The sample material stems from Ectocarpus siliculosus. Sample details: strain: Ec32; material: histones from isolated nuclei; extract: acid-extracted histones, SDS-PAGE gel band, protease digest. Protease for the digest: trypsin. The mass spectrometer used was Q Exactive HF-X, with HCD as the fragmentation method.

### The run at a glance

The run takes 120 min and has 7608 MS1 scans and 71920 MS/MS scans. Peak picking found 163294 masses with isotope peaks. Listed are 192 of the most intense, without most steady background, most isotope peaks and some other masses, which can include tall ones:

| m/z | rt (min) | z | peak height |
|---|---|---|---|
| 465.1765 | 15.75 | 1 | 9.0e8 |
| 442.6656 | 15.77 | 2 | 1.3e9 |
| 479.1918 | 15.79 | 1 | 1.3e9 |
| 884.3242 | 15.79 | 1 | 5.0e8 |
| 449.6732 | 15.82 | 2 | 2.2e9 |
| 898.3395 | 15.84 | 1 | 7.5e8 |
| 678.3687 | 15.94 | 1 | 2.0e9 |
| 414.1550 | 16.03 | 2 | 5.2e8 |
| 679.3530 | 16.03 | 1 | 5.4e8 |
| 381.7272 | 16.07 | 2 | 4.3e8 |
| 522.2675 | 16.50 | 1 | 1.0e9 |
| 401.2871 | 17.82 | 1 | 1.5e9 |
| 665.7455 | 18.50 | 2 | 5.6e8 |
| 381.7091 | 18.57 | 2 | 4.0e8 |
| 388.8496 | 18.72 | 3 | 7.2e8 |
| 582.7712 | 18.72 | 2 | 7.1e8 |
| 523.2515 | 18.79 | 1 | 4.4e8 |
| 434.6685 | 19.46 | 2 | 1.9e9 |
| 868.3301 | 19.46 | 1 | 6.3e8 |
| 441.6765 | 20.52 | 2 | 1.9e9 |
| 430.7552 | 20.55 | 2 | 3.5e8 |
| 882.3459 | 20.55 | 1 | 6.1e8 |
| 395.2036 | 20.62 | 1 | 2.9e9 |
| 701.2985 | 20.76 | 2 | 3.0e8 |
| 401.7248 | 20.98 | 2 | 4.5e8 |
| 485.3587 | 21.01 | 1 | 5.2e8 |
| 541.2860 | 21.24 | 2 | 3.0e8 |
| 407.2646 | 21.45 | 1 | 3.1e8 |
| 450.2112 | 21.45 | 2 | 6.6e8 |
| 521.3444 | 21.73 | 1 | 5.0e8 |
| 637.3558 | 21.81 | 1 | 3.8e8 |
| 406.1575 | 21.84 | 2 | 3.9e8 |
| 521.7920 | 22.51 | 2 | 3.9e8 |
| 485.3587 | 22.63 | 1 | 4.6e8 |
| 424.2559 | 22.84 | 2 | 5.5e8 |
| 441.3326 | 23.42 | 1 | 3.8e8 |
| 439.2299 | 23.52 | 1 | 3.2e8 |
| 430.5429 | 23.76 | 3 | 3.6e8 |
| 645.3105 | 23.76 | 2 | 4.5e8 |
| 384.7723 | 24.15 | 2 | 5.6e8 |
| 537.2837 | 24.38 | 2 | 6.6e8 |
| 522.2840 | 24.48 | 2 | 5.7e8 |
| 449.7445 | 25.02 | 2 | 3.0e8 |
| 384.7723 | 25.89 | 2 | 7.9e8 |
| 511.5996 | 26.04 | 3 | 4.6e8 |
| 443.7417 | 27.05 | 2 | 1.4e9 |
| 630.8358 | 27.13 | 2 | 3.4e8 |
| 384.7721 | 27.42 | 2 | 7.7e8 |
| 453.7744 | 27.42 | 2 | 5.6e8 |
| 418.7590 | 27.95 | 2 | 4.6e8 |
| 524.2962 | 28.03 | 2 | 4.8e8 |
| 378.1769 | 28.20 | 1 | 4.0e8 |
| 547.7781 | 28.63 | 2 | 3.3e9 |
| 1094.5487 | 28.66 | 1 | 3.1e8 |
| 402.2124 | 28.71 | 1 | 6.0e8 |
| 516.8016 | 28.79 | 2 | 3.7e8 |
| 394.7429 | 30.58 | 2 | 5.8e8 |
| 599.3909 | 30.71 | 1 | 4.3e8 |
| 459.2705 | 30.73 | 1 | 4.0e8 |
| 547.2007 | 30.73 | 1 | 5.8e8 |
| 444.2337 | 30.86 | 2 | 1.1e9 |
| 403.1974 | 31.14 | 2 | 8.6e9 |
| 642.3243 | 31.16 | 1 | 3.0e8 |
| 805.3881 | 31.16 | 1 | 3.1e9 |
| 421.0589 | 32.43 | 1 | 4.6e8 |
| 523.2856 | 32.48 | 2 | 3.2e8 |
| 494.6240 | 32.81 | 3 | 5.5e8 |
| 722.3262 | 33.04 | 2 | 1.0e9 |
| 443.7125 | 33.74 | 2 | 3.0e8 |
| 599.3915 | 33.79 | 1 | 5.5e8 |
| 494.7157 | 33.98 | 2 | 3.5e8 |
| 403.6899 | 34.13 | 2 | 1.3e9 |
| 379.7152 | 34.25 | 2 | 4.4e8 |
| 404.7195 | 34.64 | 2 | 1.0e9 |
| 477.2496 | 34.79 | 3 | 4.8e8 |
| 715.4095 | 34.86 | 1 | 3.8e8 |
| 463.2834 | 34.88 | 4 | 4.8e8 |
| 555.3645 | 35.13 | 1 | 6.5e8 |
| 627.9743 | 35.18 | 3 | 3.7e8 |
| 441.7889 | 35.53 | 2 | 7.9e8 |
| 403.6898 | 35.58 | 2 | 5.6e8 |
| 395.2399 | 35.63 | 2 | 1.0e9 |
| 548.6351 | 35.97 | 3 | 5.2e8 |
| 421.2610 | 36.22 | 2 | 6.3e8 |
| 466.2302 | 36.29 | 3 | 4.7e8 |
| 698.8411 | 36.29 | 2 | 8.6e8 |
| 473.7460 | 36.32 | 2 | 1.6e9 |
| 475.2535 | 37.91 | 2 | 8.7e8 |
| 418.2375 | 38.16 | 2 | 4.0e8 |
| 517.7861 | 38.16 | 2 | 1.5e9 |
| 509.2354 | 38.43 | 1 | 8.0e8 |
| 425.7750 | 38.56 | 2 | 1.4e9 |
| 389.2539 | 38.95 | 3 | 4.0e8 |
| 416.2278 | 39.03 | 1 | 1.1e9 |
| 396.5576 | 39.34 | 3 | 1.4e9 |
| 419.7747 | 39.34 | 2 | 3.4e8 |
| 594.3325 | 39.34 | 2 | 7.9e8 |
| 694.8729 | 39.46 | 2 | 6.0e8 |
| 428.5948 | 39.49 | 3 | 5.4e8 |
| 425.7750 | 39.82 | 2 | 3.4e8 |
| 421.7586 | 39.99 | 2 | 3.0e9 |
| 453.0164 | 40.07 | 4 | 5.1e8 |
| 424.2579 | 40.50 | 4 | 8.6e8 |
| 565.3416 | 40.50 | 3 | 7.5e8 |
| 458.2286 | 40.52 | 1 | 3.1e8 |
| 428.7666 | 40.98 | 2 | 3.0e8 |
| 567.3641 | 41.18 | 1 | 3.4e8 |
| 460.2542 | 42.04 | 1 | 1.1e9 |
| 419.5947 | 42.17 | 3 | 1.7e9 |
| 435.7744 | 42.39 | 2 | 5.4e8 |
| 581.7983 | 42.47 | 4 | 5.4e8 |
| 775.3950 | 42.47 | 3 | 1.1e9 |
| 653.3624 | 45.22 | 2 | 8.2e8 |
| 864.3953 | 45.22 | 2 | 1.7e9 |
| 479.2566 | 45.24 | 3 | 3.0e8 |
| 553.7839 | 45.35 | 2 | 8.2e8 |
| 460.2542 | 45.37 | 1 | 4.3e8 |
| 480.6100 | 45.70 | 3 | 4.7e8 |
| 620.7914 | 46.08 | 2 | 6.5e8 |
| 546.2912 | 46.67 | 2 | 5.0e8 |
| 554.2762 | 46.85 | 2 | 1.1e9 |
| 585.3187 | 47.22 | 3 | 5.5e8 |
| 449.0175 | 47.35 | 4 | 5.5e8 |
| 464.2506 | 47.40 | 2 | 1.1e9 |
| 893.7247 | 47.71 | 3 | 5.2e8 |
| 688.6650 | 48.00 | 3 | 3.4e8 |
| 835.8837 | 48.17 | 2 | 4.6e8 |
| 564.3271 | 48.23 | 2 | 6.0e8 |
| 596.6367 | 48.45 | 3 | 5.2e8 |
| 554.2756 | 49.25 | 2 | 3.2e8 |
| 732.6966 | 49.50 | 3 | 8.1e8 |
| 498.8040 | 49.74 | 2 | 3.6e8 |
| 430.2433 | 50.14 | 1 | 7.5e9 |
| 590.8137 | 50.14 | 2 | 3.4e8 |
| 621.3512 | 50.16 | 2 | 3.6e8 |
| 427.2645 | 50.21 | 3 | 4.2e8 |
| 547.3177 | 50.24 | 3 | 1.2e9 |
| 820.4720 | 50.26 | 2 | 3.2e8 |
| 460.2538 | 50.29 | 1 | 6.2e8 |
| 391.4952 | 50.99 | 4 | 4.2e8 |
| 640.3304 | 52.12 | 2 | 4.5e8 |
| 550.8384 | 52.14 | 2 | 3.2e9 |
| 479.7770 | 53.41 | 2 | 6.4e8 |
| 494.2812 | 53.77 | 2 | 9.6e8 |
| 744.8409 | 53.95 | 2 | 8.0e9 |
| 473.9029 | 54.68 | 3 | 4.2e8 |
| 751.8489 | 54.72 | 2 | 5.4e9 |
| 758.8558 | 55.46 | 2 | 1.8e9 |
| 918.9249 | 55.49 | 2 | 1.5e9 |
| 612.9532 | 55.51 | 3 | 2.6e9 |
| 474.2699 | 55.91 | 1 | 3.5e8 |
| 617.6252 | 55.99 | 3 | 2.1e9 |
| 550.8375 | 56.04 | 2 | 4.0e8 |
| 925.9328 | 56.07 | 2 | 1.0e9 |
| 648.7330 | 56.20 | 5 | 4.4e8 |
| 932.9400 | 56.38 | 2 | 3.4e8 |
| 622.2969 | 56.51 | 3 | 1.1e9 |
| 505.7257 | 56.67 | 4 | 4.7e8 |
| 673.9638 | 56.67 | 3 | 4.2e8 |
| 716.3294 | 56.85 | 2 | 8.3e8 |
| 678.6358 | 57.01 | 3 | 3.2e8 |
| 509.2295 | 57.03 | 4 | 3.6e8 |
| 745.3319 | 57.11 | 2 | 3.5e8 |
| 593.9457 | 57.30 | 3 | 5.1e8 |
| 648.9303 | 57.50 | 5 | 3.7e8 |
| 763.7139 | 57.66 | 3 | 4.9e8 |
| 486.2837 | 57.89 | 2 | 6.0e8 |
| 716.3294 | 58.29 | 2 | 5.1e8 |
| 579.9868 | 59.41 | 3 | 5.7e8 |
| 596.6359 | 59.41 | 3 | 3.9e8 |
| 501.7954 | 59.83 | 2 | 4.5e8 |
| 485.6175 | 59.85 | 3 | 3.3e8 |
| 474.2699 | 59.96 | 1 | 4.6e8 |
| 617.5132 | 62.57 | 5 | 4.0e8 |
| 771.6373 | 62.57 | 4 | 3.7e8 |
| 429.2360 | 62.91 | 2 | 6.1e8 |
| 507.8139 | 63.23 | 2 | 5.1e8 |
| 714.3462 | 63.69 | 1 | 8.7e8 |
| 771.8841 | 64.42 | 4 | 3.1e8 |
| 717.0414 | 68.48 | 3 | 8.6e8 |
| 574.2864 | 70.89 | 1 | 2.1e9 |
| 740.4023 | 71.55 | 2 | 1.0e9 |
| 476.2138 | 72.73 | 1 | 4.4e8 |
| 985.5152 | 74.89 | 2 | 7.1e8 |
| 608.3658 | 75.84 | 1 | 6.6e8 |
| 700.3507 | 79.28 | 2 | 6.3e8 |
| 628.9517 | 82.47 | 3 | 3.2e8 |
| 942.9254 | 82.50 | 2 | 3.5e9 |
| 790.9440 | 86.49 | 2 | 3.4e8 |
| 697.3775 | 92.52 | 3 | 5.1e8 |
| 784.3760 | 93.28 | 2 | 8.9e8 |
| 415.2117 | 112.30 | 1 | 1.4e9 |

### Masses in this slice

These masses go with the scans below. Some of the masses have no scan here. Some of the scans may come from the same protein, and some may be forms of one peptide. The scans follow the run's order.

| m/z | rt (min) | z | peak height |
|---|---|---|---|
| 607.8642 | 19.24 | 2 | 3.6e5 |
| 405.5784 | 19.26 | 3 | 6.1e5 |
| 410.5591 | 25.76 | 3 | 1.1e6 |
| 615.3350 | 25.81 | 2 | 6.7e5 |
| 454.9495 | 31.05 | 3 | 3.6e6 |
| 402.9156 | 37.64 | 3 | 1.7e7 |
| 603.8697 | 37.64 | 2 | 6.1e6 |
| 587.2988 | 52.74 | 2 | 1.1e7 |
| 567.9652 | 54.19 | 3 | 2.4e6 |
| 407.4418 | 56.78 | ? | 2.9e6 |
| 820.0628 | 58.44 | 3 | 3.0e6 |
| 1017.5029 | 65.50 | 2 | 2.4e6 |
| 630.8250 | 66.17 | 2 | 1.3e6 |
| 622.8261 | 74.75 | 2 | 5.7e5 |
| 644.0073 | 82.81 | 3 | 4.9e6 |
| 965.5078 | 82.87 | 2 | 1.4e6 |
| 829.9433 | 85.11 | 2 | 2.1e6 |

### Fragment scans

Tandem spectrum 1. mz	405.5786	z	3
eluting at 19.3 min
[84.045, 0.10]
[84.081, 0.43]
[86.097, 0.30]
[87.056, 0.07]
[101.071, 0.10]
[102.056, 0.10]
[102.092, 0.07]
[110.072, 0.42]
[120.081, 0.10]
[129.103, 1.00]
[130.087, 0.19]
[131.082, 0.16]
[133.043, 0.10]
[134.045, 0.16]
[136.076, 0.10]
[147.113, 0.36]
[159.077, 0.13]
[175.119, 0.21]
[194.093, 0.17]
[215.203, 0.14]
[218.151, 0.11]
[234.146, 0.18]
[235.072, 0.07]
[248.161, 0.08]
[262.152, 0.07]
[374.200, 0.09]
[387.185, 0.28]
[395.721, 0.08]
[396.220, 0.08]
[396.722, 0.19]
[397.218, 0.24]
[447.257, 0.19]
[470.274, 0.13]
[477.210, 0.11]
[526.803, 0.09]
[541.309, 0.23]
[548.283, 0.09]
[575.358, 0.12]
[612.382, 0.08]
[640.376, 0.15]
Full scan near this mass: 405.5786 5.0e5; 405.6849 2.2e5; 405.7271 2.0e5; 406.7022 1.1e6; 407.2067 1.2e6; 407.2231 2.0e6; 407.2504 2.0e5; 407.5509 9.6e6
Fragment assignments: 84.05 Imm-E-H2O, 84.08 Imm-K-NH3, 86.10 Imm-L/I, 101.07 Imm-Q, 102.06 Imm-E, 129.10 y1-H2O, 130.09 y1-NH3, 147.11 y1, 248.16 y2, 262.15 b5-H2O²⁺, 447.26 y4, 470.27 b4, 541.31 b5, 575.36 y5, 612.38 a6, 640.38 b6
Sequences that fit:
#1 ARIEAVKAQTK [99%]

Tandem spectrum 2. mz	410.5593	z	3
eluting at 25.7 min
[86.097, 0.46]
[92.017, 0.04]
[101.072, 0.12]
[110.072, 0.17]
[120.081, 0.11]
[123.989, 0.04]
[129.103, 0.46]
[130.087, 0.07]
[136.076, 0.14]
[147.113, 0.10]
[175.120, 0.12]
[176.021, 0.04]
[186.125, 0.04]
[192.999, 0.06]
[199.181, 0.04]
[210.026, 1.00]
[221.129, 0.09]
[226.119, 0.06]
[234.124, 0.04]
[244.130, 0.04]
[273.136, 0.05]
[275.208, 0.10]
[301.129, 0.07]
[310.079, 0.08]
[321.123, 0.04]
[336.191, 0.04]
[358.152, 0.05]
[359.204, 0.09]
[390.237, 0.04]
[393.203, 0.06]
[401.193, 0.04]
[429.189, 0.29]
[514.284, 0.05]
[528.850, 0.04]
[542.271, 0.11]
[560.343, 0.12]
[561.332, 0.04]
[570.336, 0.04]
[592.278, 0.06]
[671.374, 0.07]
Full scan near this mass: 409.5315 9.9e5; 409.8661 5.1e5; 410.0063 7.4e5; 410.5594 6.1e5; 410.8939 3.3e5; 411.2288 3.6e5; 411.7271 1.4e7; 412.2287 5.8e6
Fragment assignments: 86.10 Imm-L/I, 101.07 Imm-Q, 110.07 Imm-H, 129.10 y1-H2O, 130.09 y1-NH3, 136.08 Imm-Y, 147.11 y1, 273.14 a2, 275.21 y2, 301.13 b2, 336.19 y6-NH3²⁺, 358.15 b3, 390.24 y3, 401.19 a4, 429.19 b4, 542.27 b5, 560.34 y5, 671.37 y6-NH3
Sequences that fit:
#1 HYGALQGLDKK [99%]

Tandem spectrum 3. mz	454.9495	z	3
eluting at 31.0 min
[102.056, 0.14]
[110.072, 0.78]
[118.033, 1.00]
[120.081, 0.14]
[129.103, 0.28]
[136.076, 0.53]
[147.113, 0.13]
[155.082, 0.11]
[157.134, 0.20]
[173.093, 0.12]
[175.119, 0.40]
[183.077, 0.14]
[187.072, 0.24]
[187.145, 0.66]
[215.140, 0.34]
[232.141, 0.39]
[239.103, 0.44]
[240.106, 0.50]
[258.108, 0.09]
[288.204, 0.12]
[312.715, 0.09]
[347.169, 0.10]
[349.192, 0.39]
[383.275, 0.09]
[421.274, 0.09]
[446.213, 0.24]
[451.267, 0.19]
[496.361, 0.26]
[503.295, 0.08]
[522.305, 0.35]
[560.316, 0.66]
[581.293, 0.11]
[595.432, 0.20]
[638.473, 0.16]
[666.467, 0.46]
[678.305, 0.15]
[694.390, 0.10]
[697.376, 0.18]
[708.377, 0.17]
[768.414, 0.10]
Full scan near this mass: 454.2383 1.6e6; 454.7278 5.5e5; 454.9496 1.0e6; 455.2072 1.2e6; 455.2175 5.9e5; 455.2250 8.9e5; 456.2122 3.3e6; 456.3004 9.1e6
Fragment assignments: 110.07 Imm-H, 175.12 y1, 288.20 y2, 349.19 y6²⁺, 383.28 b3, 496.36 b4, 503.30 y4, 560.32 y5, 595.43 b5, 638.47 a6, 666.47 b6, 697.38 y6, 768.41 y7
Sequences that fit:
#1 RILIVAHGNTIR [99%]

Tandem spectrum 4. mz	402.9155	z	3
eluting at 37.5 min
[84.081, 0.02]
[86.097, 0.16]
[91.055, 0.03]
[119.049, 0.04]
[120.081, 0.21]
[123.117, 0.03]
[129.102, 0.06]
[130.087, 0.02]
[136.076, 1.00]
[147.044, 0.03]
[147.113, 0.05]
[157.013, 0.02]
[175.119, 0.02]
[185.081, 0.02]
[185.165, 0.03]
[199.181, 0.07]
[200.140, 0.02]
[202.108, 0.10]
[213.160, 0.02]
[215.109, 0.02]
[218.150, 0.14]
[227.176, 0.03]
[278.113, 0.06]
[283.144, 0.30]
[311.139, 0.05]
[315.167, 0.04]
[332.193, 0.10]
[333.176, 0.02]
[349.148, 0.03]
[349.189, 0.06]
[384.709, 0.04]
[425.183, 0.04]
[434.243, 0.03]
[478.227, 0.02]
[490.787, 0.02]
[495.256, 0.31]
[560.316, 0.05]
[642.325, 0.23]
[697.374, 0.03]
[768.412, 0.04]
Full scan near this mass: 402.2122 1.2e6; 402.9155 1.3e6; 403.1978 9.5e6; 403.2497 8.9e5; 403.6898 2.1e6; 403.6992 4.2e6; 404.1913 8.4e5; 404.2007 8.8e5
Against scan 3, this peptide measures about 156.10 Da lighter. Shared peaks include scan 3's y1, y5, y6, y6²⁺ and y7. Shifted by that mass: that scan's b3 to 227.18 (b2 here).
Fragment assignments: 86.10 Imm-L/I, 175.12 y1, 199.18 a2, 227.18 b2, 349.19 y6²⁺, 384.71 y7²⁺, 434.24 y8²⁺, 490.79 y9²⁺, 560.32 y5, 697.37 y6, 768.41 y7
Sequences that fit:
#1 ILIVAHGNTIR [99%]

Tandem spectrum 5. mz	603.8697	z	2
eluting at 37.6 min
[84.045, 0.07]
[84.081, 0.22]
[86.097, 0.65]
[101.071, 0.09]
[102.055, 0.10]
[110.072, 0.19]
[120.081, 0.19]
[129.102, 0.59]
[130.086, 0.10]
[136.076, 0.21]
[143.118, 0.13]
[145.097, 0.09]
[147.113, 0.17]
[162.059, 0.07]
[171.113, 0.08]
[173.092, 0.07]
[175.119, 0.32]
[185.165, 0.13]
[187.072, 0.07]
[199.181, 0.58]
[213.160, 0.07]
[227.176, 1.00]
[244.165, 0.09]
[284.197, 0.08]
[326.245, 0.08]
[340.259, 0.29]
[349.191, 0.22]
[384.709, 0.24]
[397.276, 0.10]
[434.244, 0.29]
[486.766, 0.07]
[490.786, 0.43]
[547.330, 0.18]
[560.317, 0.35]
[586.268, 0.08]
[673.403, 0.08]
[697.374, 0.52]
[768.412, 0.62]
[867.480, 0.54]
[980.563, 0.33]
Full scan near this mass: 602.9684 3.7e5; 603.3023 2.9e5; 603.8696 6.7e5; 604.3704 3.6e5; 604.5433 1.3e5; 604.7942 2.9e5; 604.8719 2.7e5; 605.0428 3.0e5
The same neutral mass as scan 4, at another charge and at about the same time. The peaks in common include that scan's y1, y5, y6, y6²⁺, y7, y7²⁺, y8²⁺ and y9²⁺.
Fragment assignments: 86.10 Imm-L/I, 110.07 Imm-H, 143.12 int. VA-CO, 171.11 int. VA, 175.12 y1, 185.17 int. IV-CO, 199.18 a2, 213.16 int. IV, 227.18 b2, 284.20 int. IVA, 326.25 int. LIV, 340.26 b3, 349.19 y6²⁺, 384.71 y7²⁺, 434.24 y8²⁺, 490.79 y9²⁺, 547.33 y10²⁺, 560.32 y5, 697.37 y6, 768.41 y7, 867.48 y8, 980.56 y9
Sequences that fit:
#1 ILIVAHGNTIR [99%]

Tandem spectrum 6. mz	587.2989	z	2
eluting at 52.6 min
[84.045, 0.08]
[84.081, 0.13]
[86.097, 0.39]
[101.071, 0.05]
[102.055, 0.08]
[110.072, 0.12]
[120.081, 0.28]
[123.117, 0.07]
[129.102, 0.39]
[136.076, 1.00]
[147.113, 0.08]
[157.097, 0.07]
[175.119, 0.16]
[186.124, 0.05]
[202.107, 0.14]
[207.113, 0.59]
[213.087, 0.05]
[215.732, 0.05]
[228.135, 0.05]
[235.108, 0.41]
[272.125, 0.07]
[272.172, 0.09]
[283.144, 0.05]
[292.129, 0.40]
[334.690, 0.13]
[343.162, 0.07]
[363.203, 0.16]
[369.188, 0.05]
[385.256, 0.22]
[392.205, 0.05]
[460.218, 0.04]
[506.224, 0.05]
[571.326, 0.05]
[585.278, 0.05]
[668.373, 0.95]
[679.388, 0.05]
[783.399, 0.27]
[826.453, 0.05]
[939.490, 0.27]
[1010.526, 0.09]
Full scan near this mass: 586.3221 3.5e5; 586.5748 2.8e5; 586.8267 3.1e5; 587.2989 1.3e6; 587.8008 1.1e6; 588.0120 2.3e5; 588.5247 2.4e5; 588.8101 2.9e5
Fragment assignments: 86.10 Imm-L/I, 129.10 int. GV-CO, 136.08 Imm-Y, 157.10 int. GV, 175.12 y1, 207.11 a2, 213.09 int. DP, 228.14 int. AGV, 235.11 b2, 272.13 int. GVD, 272.17 y2, 292.13 b3, 334.69 y6²⁺, 343.16 int. AGVD, 385.26 y3, 392.21 y7²⁺, 506.22 b5, 571.33 y5, 668.37 y6, 783.40 y7, 939.49 y9, 1010.53 y10
Sequences that fit:
#1 YAGVDPADLPR [99%]

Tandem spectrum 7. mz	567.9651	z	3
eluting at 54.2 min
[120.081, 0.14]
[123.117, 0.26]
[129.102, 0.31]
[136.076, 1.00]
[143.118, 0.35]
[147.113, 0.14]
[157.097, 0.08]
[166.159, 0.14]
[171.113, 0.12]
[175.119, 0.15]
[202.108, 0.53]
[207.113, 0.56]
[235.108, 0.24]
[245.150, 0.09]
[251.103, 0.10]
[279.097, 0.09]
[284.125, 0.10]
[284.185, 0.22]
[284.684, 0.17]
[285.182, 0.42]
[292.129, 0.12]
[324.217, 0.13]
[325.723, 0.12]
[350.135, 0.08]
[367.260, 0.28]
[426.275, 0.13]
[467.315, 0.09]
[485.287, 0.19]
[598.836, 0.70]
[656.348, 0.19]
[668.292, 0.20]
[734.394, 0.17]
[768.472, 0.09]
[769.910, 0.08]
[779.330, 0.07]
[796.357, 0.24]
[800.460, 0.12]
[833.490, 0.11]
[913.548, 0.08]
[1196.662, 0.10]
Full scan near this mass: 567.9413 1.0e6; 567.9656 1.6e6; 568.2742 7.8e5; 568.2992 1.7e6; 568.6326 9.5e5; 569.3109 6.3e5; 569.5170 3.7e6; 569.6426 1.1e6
Compared with scan 6, the neutral mass is about 528.29 Da heavier. Recurring here: scan 6's b2 and b3. Moved by the same mass, divided by the ion's charge: scan 6's y2 to 800.46 (y7 here), y3 to 913.55 (y8 here), y6 to 1196.66 (y11 here), y6²⁺ to 598.84 (y11²⁺ here), y7²⁺ to 656.35 (y12²⁺ here).
Fragment assignments: 129.10 y1-H2O, 136.08 Imm-Y, 147.11 y1, 157.10 int. GV, 207.11 a2, 235.11 b2, 284.13 int. DPA, 292.13 b3, 598.84 y11²⁺, 656.35 y12²⁺, 734.39 y14²⁺, 769.91 y15²⁺, 800.46 y7, 913.55 y8, 1196.66 y11
Sequences that fit:
#1 YAGVDPADLPRAESLK [99%]

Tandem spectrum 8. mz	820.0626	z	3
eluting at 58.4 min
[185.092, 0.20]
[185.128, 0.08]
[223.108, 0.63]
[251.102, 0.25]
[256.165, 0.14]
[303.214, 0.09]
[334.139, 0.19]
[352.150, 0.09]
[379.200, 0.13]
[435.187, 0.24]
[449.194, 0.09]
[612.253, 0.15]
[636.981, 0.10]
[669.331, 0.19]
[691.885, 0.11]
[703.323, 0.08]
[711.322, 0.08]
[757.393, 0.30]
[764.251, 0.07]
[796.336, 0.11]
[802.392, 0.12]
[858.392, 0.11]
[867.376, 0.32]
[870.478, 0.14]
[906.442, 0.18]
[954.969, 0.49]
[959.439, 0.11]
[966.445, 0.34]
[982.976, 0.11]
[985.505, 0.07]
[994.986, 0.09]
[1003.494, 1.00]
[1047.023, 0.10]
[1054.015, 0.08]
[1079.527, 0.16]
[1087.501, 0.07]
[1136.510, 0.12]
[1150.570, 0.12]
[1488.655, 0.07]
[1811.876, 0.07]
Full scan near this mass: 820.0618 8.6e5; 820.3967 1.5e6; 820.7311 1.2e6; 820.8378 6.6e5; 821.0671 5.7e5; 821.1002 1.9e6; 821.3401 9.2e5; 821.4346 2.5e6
Fragment assignments: 185.13 int. LA, 223.11 a2, 251.10 b2, 303.21 y2, 334.14 b3-H2O, 352.15 b3, 379.20 y6²⁺, 435.19 b4-H2O, 757.39 y6, 870.48 y7, 906.44 y16²⁺, 954.97 y17²⁺, 985.51 y8, 994.99 y18-NH3²⁺, 1003.49 y18²⁺, 1054.02 y19²⁺, 1488.66 y13, 1811.88 y16
Sequences that fit:
#1 SYTTPPPLLADDSDDLPQNDRK [90%]

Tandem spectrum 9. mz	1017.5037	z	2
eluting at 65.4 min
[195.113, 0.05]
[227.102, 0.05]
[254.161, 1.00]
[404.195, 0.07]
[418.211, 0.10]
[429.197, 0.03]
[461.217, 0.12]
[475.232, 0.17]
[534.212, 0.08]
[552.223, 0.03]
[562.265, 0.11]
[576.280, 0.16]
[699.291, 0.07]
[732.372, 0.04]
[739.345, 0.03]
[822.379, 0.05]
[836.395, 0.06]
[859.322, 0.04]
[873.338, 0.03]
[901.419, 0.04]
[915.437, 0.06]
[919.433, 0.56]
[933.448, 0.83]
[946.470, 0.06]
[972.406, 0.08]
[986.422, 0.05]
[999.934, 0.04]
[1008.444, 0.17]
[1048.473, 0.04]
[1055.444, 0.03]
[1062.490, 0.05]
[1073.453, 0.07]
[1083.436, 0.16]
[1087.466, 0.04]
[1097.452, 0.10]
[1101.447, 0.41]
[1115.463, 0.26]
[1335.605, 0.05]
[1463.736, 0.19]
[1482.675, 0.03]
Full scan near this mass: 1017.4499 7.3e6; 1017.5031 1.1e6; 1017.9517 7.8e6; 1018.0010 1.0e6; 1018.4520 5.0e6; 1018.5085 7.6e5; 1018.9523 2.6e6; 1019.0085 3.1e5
Fragment assignments: 732.37 y13²⁺, 836.40 b9-H2O, 946.47 y17²⁺, 1463.74 y13
Sequences that fit:
#1 AAPETTPEGDDTYTLVVVR [40%]

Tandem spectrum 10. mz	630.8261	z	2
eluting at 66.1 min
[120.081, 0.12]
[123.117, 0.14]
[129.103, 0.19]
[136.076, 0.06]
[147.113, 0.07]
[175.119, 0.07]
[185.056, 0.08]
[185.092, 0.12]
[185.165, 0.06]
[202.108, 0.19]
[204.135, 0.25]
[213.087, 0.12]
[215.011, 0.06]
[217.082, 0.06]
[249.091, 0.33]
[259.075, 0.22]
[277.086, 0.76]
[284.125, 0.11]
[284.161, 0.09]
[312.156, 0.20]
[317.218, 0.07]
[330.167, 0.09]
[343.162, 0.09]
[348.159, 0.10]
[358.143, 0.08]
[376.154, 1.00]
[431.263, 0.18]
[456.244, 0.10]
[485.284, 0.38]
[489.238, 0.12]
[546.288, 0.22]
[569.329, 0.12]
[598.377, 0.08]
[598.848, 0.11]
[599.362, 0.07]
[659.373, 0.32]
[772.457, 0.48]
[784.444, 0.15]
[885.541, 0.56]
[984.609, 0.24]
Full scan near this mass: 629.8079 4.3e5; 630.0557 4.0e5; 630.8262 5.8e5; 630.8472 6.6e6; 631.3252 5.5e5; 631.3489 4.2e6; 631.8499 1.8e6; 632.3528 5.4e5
Fragment assignments: 175.12 y1, 217.08 b2, 312.16 b3-H2O, 330.17 b3, 485.28 y4, 784.44 y6
Sequences that fit:
#1 TDLM(ox)WIPVNR [90%]

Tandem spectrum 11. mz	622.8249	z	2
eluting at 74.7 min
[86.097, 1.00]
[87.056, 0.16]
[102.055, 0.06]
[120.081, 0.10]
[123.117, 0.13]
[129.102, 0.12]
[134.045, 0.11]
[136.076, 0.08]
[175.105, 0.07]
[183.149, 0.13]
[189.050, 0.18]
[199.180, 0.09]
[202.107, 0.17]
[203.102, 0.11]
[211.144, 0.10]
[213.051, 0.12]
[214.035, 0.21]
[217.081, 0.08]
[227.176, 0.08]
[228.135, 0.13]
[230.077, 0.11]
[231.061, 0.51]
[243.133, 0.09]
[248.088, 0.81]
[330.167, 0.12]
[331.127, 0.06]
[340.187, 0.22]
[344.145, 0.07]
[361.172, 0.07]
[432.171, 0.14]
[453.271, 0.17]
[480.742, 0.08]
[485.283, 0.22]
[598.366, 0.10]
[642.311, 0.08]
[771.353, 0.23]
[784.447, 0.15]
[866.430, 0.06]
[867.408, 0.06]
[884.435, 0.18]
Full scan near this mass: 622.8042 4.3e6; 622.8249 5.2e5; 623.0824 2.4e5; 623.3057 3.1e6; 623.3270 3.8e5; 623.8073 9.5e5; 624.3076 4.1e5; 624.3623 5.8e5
Relative to scan 10, this peptide measures about 16.00 Da lighter. Recurring here: scan 10's b2, b3, y4 and y6.
Fragment assignments: 86.10 Imm-L/I, 87.06 Imm-N, 217.08 b2, 330.17 b3, 485.28 y4, 598.37 y5, 784.45 y6
Sequences that fit:
#1 TDLMWIPVNR [99%]

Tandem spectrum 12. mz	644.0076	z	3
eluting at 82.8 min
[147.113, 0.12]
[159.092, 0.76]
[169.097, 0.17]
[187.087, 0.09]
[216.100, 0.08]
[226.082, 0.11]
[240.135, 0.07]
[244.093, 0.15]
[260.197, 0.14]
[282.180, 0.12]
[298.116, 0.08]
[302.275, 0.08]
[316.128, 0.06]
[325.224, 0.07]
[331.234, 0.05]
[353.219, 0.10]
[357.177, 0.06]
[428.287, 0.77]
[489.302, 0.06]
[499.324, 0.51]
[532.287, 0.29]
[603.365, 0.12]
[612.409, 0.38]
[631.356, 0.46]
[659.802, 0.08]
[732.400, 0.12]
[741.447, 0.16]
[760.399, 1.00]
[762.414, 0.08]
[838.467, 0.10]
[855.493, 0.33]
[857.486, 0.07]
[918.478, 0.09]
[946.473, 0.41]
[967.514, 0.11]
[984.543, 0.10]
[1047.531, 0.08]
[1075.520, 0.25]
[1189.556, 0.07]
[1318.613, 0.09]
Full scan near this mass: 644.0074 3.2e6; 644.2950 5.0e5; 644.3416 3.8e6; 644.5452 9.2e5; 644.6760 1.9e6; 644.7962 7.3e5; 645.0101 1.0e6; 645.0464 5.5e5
Fragment assignments: 147.11 y1, 159.09 Imm-W, 169.10 int. AP, 216.10 int. EN-CO, 226.08 int. EN-H2O, 240.14 int. APA, 244.09 int. EN, 260.20 y2, 282.18 int. IAP, 316.13 int. EW, 331.23 y3, 353.22 int. IAPA, 357.18 int. NEI, 428.29 y4, 499.32 y5, 532.29 b4, 603.37 a5, 612.41 y6, 631.36 b5, 659.80 b10²⁺, 732.40 a6, 741.45 y7, 760.40 b6, 838.47 y8-NH3, 855.49 y8, 918.48 a7, 946.47 b7, 967.51 y9-NH3, 984.54 y9, 1047.53 a8, 1075.52 b8, 1189.56 b9, 1318.61 b10
Sequences that fit:
#1 DRFLVEWENEIAPAIK [99%]

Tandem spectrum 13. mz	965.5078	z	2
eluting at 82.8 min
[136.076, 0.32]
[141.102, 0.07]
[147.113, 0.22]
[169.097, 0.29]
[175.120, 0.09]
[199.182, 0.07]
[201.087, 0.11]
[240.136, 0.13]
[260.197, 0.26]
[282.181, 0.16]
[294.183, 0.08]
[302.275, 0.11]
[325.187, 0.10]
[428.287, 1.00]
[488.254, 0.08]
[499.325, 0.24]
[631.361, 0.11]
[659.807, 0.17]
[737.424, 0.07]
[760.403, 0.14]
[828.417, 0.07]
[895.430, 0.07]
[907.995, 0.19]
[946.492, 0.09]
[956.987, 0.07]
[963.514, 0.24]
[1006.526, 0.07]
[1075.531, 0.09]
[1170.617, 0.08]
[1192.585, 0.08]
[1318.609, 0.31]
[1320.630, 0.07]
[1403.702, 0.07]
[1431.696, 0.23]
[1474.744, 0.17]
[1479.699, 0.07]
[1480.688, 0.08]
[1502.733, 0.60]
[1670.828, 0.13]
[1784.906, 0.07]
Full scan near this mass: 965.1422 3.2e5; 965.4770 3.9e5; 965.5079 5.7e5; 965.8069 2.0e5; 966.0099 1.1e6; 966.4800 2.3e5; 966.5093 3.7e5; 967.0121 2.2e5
The same neutral mass as scan 12, at another charge and at about the same time. Shared peaks include that scan's b7, b8, b10, b10²⁺, y1, y2, y4 and y5.
Fragment assignments: 141.10 int. AP-CO, 147.11 y1, 169.10 int. AP, 240.14 int. APA, 260.20 y2, 282.18 int. IAP, 428.29 y4, 499.33 y5, 631.36 b5, 659.81 b10²⁺, 760.40 b6, 908.00 y15²⁺, 946.49 b7, 956.99 p-NH3²⁺, 1075.53 b8, 1170.62 y10, 1318.61 b10, 1403.70 a11, 1431.70 b11, 1474.74 a12, 1502.73 b12, 1670.83 b14
Sequences that fit:
#1 DRFLVEWENEIAPAIK [99%]
Apparently also in the isolation window: ILTANEGEPLNYVSAENDPEGSVSIFK, charge 3, m/z 965.14; its peaks: 294.18 y2, 737.42 y7, 828.42 b8, 963.51 y9, 1192.59 y11, 1479.70 y14

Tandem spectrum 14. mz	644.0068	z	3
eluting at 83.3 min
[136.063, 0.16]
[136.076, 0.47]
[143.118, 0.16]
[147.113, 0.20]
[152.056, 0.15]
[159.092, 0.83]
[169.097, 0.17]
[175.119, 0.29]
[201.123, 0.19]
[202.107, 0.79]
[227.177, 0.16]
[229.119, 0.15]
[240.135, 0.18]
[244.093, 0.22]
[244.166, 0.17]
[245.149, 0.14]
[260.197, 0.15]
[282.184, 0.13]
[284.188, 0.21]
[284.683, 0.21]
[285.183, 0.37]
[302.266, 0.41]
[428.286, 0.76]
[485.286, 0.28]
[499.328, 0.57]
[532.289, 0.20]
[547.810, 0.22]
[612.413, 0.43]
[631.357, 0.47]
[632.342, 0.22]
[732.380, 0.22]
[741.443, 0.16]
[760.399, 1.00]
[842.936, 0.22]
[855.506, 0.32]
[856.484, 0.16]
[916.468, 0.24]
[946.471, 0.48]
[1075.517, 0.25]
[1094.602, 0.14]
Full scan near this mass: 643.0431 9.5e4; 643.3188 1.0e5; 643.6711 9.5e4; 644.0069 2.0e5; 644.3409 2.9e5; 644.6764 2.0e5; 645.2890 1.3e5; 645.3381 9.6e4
The same precursor as scan 12 and at about the same time. Recurring here: scan 12's b8, y1, y2, y4, y5, y6, y7 and y8.
Fragment assignments: 147.11 y1, 159.09 Imm-W, 169.10 int. AP, 201.12 int. VE-CO, 229.12 int. VE, 240.14 int. APA, 244.09 int. EN, 260.20 y2, 428.29 y4, 499.33 y5, 532.29 b4, 612.41 y6, 631.36 b5, 741.44 y7, 760.40 b6, 855.51 y8, 946.47 b7, 1075.52 b8
Sequences that fit:
#1 DRFLVEWENEIAPAIK [99%]

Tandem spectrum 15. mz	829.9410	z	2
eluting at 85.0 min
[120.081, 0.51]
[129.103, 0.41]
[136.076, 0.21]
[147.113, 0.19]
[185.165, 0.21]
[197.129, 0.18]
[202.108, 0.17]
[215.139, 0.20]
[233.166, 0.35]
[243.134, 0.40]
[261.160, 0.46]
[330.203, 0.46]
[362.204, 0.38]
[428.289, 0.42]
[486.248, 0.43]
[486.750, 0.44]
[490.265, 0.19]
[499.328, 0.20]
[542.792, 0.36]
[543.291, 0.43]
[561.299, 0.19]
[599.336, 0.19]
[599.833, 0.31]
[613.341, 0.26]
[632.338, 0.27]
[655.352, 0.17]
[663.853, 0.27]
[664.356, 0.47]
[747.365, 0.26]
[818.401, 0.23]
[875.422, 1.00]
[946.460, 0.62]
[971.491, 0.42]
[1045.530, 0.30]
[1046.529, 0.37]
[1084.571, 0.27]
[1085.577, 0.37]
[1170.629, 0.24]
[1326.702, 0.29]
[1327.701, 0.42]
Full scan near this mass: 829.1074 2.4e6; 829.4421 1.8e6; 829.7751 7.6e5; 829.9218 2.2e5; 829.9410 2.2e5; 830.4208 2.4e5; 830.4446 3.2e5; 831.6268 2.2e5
Relative to scan 14, the neutral mass is about 271.13 Da lighter. Recurring here: scan 14's y1, y4 and y5. Shifted by that mass: scan 14's b4 to 261.16 (b2 here).
Fragment assignments: 120.08 Imm-F, 129.10 y1-H2O, 147.11 y1, 233.17 a2, 261.16 b2, 428.29 y4, 499.33 y5, 1170.63 y10
Sequences that fit:
#1 FLVEWENEIAPAIK [90%]
Apparently also in the isolation window: ARQASVTQELLEIVAGADAAQSGAK, charge 3, m/z 828.77; its peaks: 362.20 y4, 490.27 y5, 561.30 y6, 613.34 b6, 632.34 y7, 747.37 y8, 818.40 y9, 875.42 y10, 946.46 y11, 971.49 b9, 1045.53 y12, 1326.70 b12

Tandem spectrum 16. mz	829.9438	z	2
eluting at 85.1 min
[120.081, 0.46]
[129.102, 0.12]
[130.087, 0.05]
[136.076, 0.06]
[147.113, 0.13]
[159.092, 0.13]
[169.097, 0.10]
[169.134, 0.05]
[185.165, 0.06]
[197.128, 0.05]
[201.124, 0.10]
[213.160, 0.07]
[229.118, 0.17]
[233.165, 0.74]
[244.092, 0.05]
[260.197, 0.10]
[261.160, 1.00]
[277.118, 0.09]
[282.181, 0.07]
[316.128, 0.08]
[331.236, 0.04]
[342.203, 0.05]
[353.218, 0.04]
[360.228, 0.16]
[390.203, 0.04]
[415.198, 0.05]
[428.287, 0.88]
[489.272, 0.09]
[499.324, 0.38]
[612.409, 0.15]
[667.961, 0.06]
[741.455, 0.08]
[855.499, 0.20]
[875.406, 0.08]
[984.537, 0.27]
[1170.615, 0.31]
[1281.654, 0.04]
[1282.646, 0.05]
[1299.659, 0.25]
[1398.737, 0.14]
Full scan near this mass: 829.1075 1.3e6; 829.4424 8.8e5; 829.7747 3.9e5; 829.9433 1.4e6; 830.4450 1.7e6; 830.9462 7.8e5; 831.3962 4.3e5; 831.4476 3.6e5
The same precursor as scan 15 and at about the same time. Shared peaks include that scan's b2, y1, y4, y5 and y10.
Fragment assignments: 120.08 Imm-F, 129.10 y1-H2O, 130.09 y1-NH3, 147.11 y1, 159.09 Imm-W, 169.10 int. AP, 185.17 int. LV-CO, 201.12 int. VE-CO, 213.16 int. LV, 229.12 int. VE, 233.17 a2, 244.09 int. EN, 260.20 y2, 261.16 b2, 282.18 int. IAP, 316.13 int. EW, 331.24 y3, 342.20 int. LVE, 353.22 int. IAPA, 360.23 b3, 415.20 int. VEW, 428.29 y4, 489.27 b4, 499.32 y5, 612.41 y6, 741.46 y7, 855.50 y8, 984.54 y9, 1170.62 y10, 1281.65 y11-H2O, 1299.66 y11, 1398.74 y12
Sequences that fit:
#1 FLVEWENEIAPAIK [99%]

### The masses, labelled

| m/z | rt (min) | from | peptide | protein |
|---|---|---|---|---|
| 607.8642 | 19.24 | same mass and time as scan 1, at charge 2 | ARIEAVKAQTK | Phosphoglycerate mutase (D8LQF3) |
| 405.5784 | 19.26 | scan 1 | ARIEAVKAQTK | Phosphoglycerate mutase (D8LQF3) |
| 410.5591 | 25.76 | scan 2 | HYGALQGLDKK | Phosphoglycerate mutase (D8LQF3) |
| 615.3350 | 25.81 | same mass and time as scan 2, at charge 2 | HYGALQGLDKK | Phosphoglycerate mutase (D8LQF3) |
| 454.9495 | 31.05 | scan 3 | RILIVAHGNTIR | Phosphoglycerate mutase (D8LQF3) |
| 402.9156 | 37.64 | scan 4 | ILIVAHGNTIR | Phosphoglycerate mutase (D8LQF3) |
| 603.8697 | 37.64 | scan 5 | ILIVAHGNTIR | Phosphoglycerate mutase (D8LQF3) |
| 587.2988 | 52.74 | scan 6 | YAGVDPADLPR | Phosphoglycerate mutase (D8LQF3) |
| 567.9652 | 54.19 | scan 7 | YAGVDPADLPRAESLK | Phosphoglycerate mutase (D8LQF3) |
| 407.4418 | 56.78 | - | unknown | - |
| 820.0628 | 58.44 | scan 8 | SYTTPPPLLADDSDDLPQNDRK | Phosphoglycerate mutase (D8LQF3) |
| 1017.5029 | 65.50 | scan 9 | AAPETTPEGDDTYTLVVVR (only a guess) | Phosphoglycerate mutase (D8LQF3), if the peptide is right |
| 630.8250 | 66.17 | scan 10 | TDLM(ox)WIPVNR | Phosphoglycerate mutase (D8LQF3) |
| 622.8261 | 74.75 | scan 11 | TDLMWIPVNR | Phosphoglycerate mutase (D8LQF3) |
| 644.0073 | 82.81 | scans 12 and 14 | DRFLVEWENEIAPAIK | Phosphoglycerate mutase (D8LQF3) |
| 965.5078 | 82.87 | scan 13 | DRFLVEWENEIAPAIK | Phosphoglycerate mutase (D8LQF3) |
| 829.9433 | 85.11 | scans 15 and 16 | FLVEWENEIAPAIK | Phosphoglycerate mutase (D8LQF3) |

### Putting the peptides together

- Scans 1, 2, 3, 4, 5, 6, 7, 8, 10, 11, 12, 13, 14, 15 and 16: 10 peptides of Phosphoglycerate mutase (Esi_0006_0075, D8LQF3). These scans cover residues 144-153, 161-171, 188-225, 229-244, 248-259 and 317-327 of its 327 residues. Scan 9 may belong here too.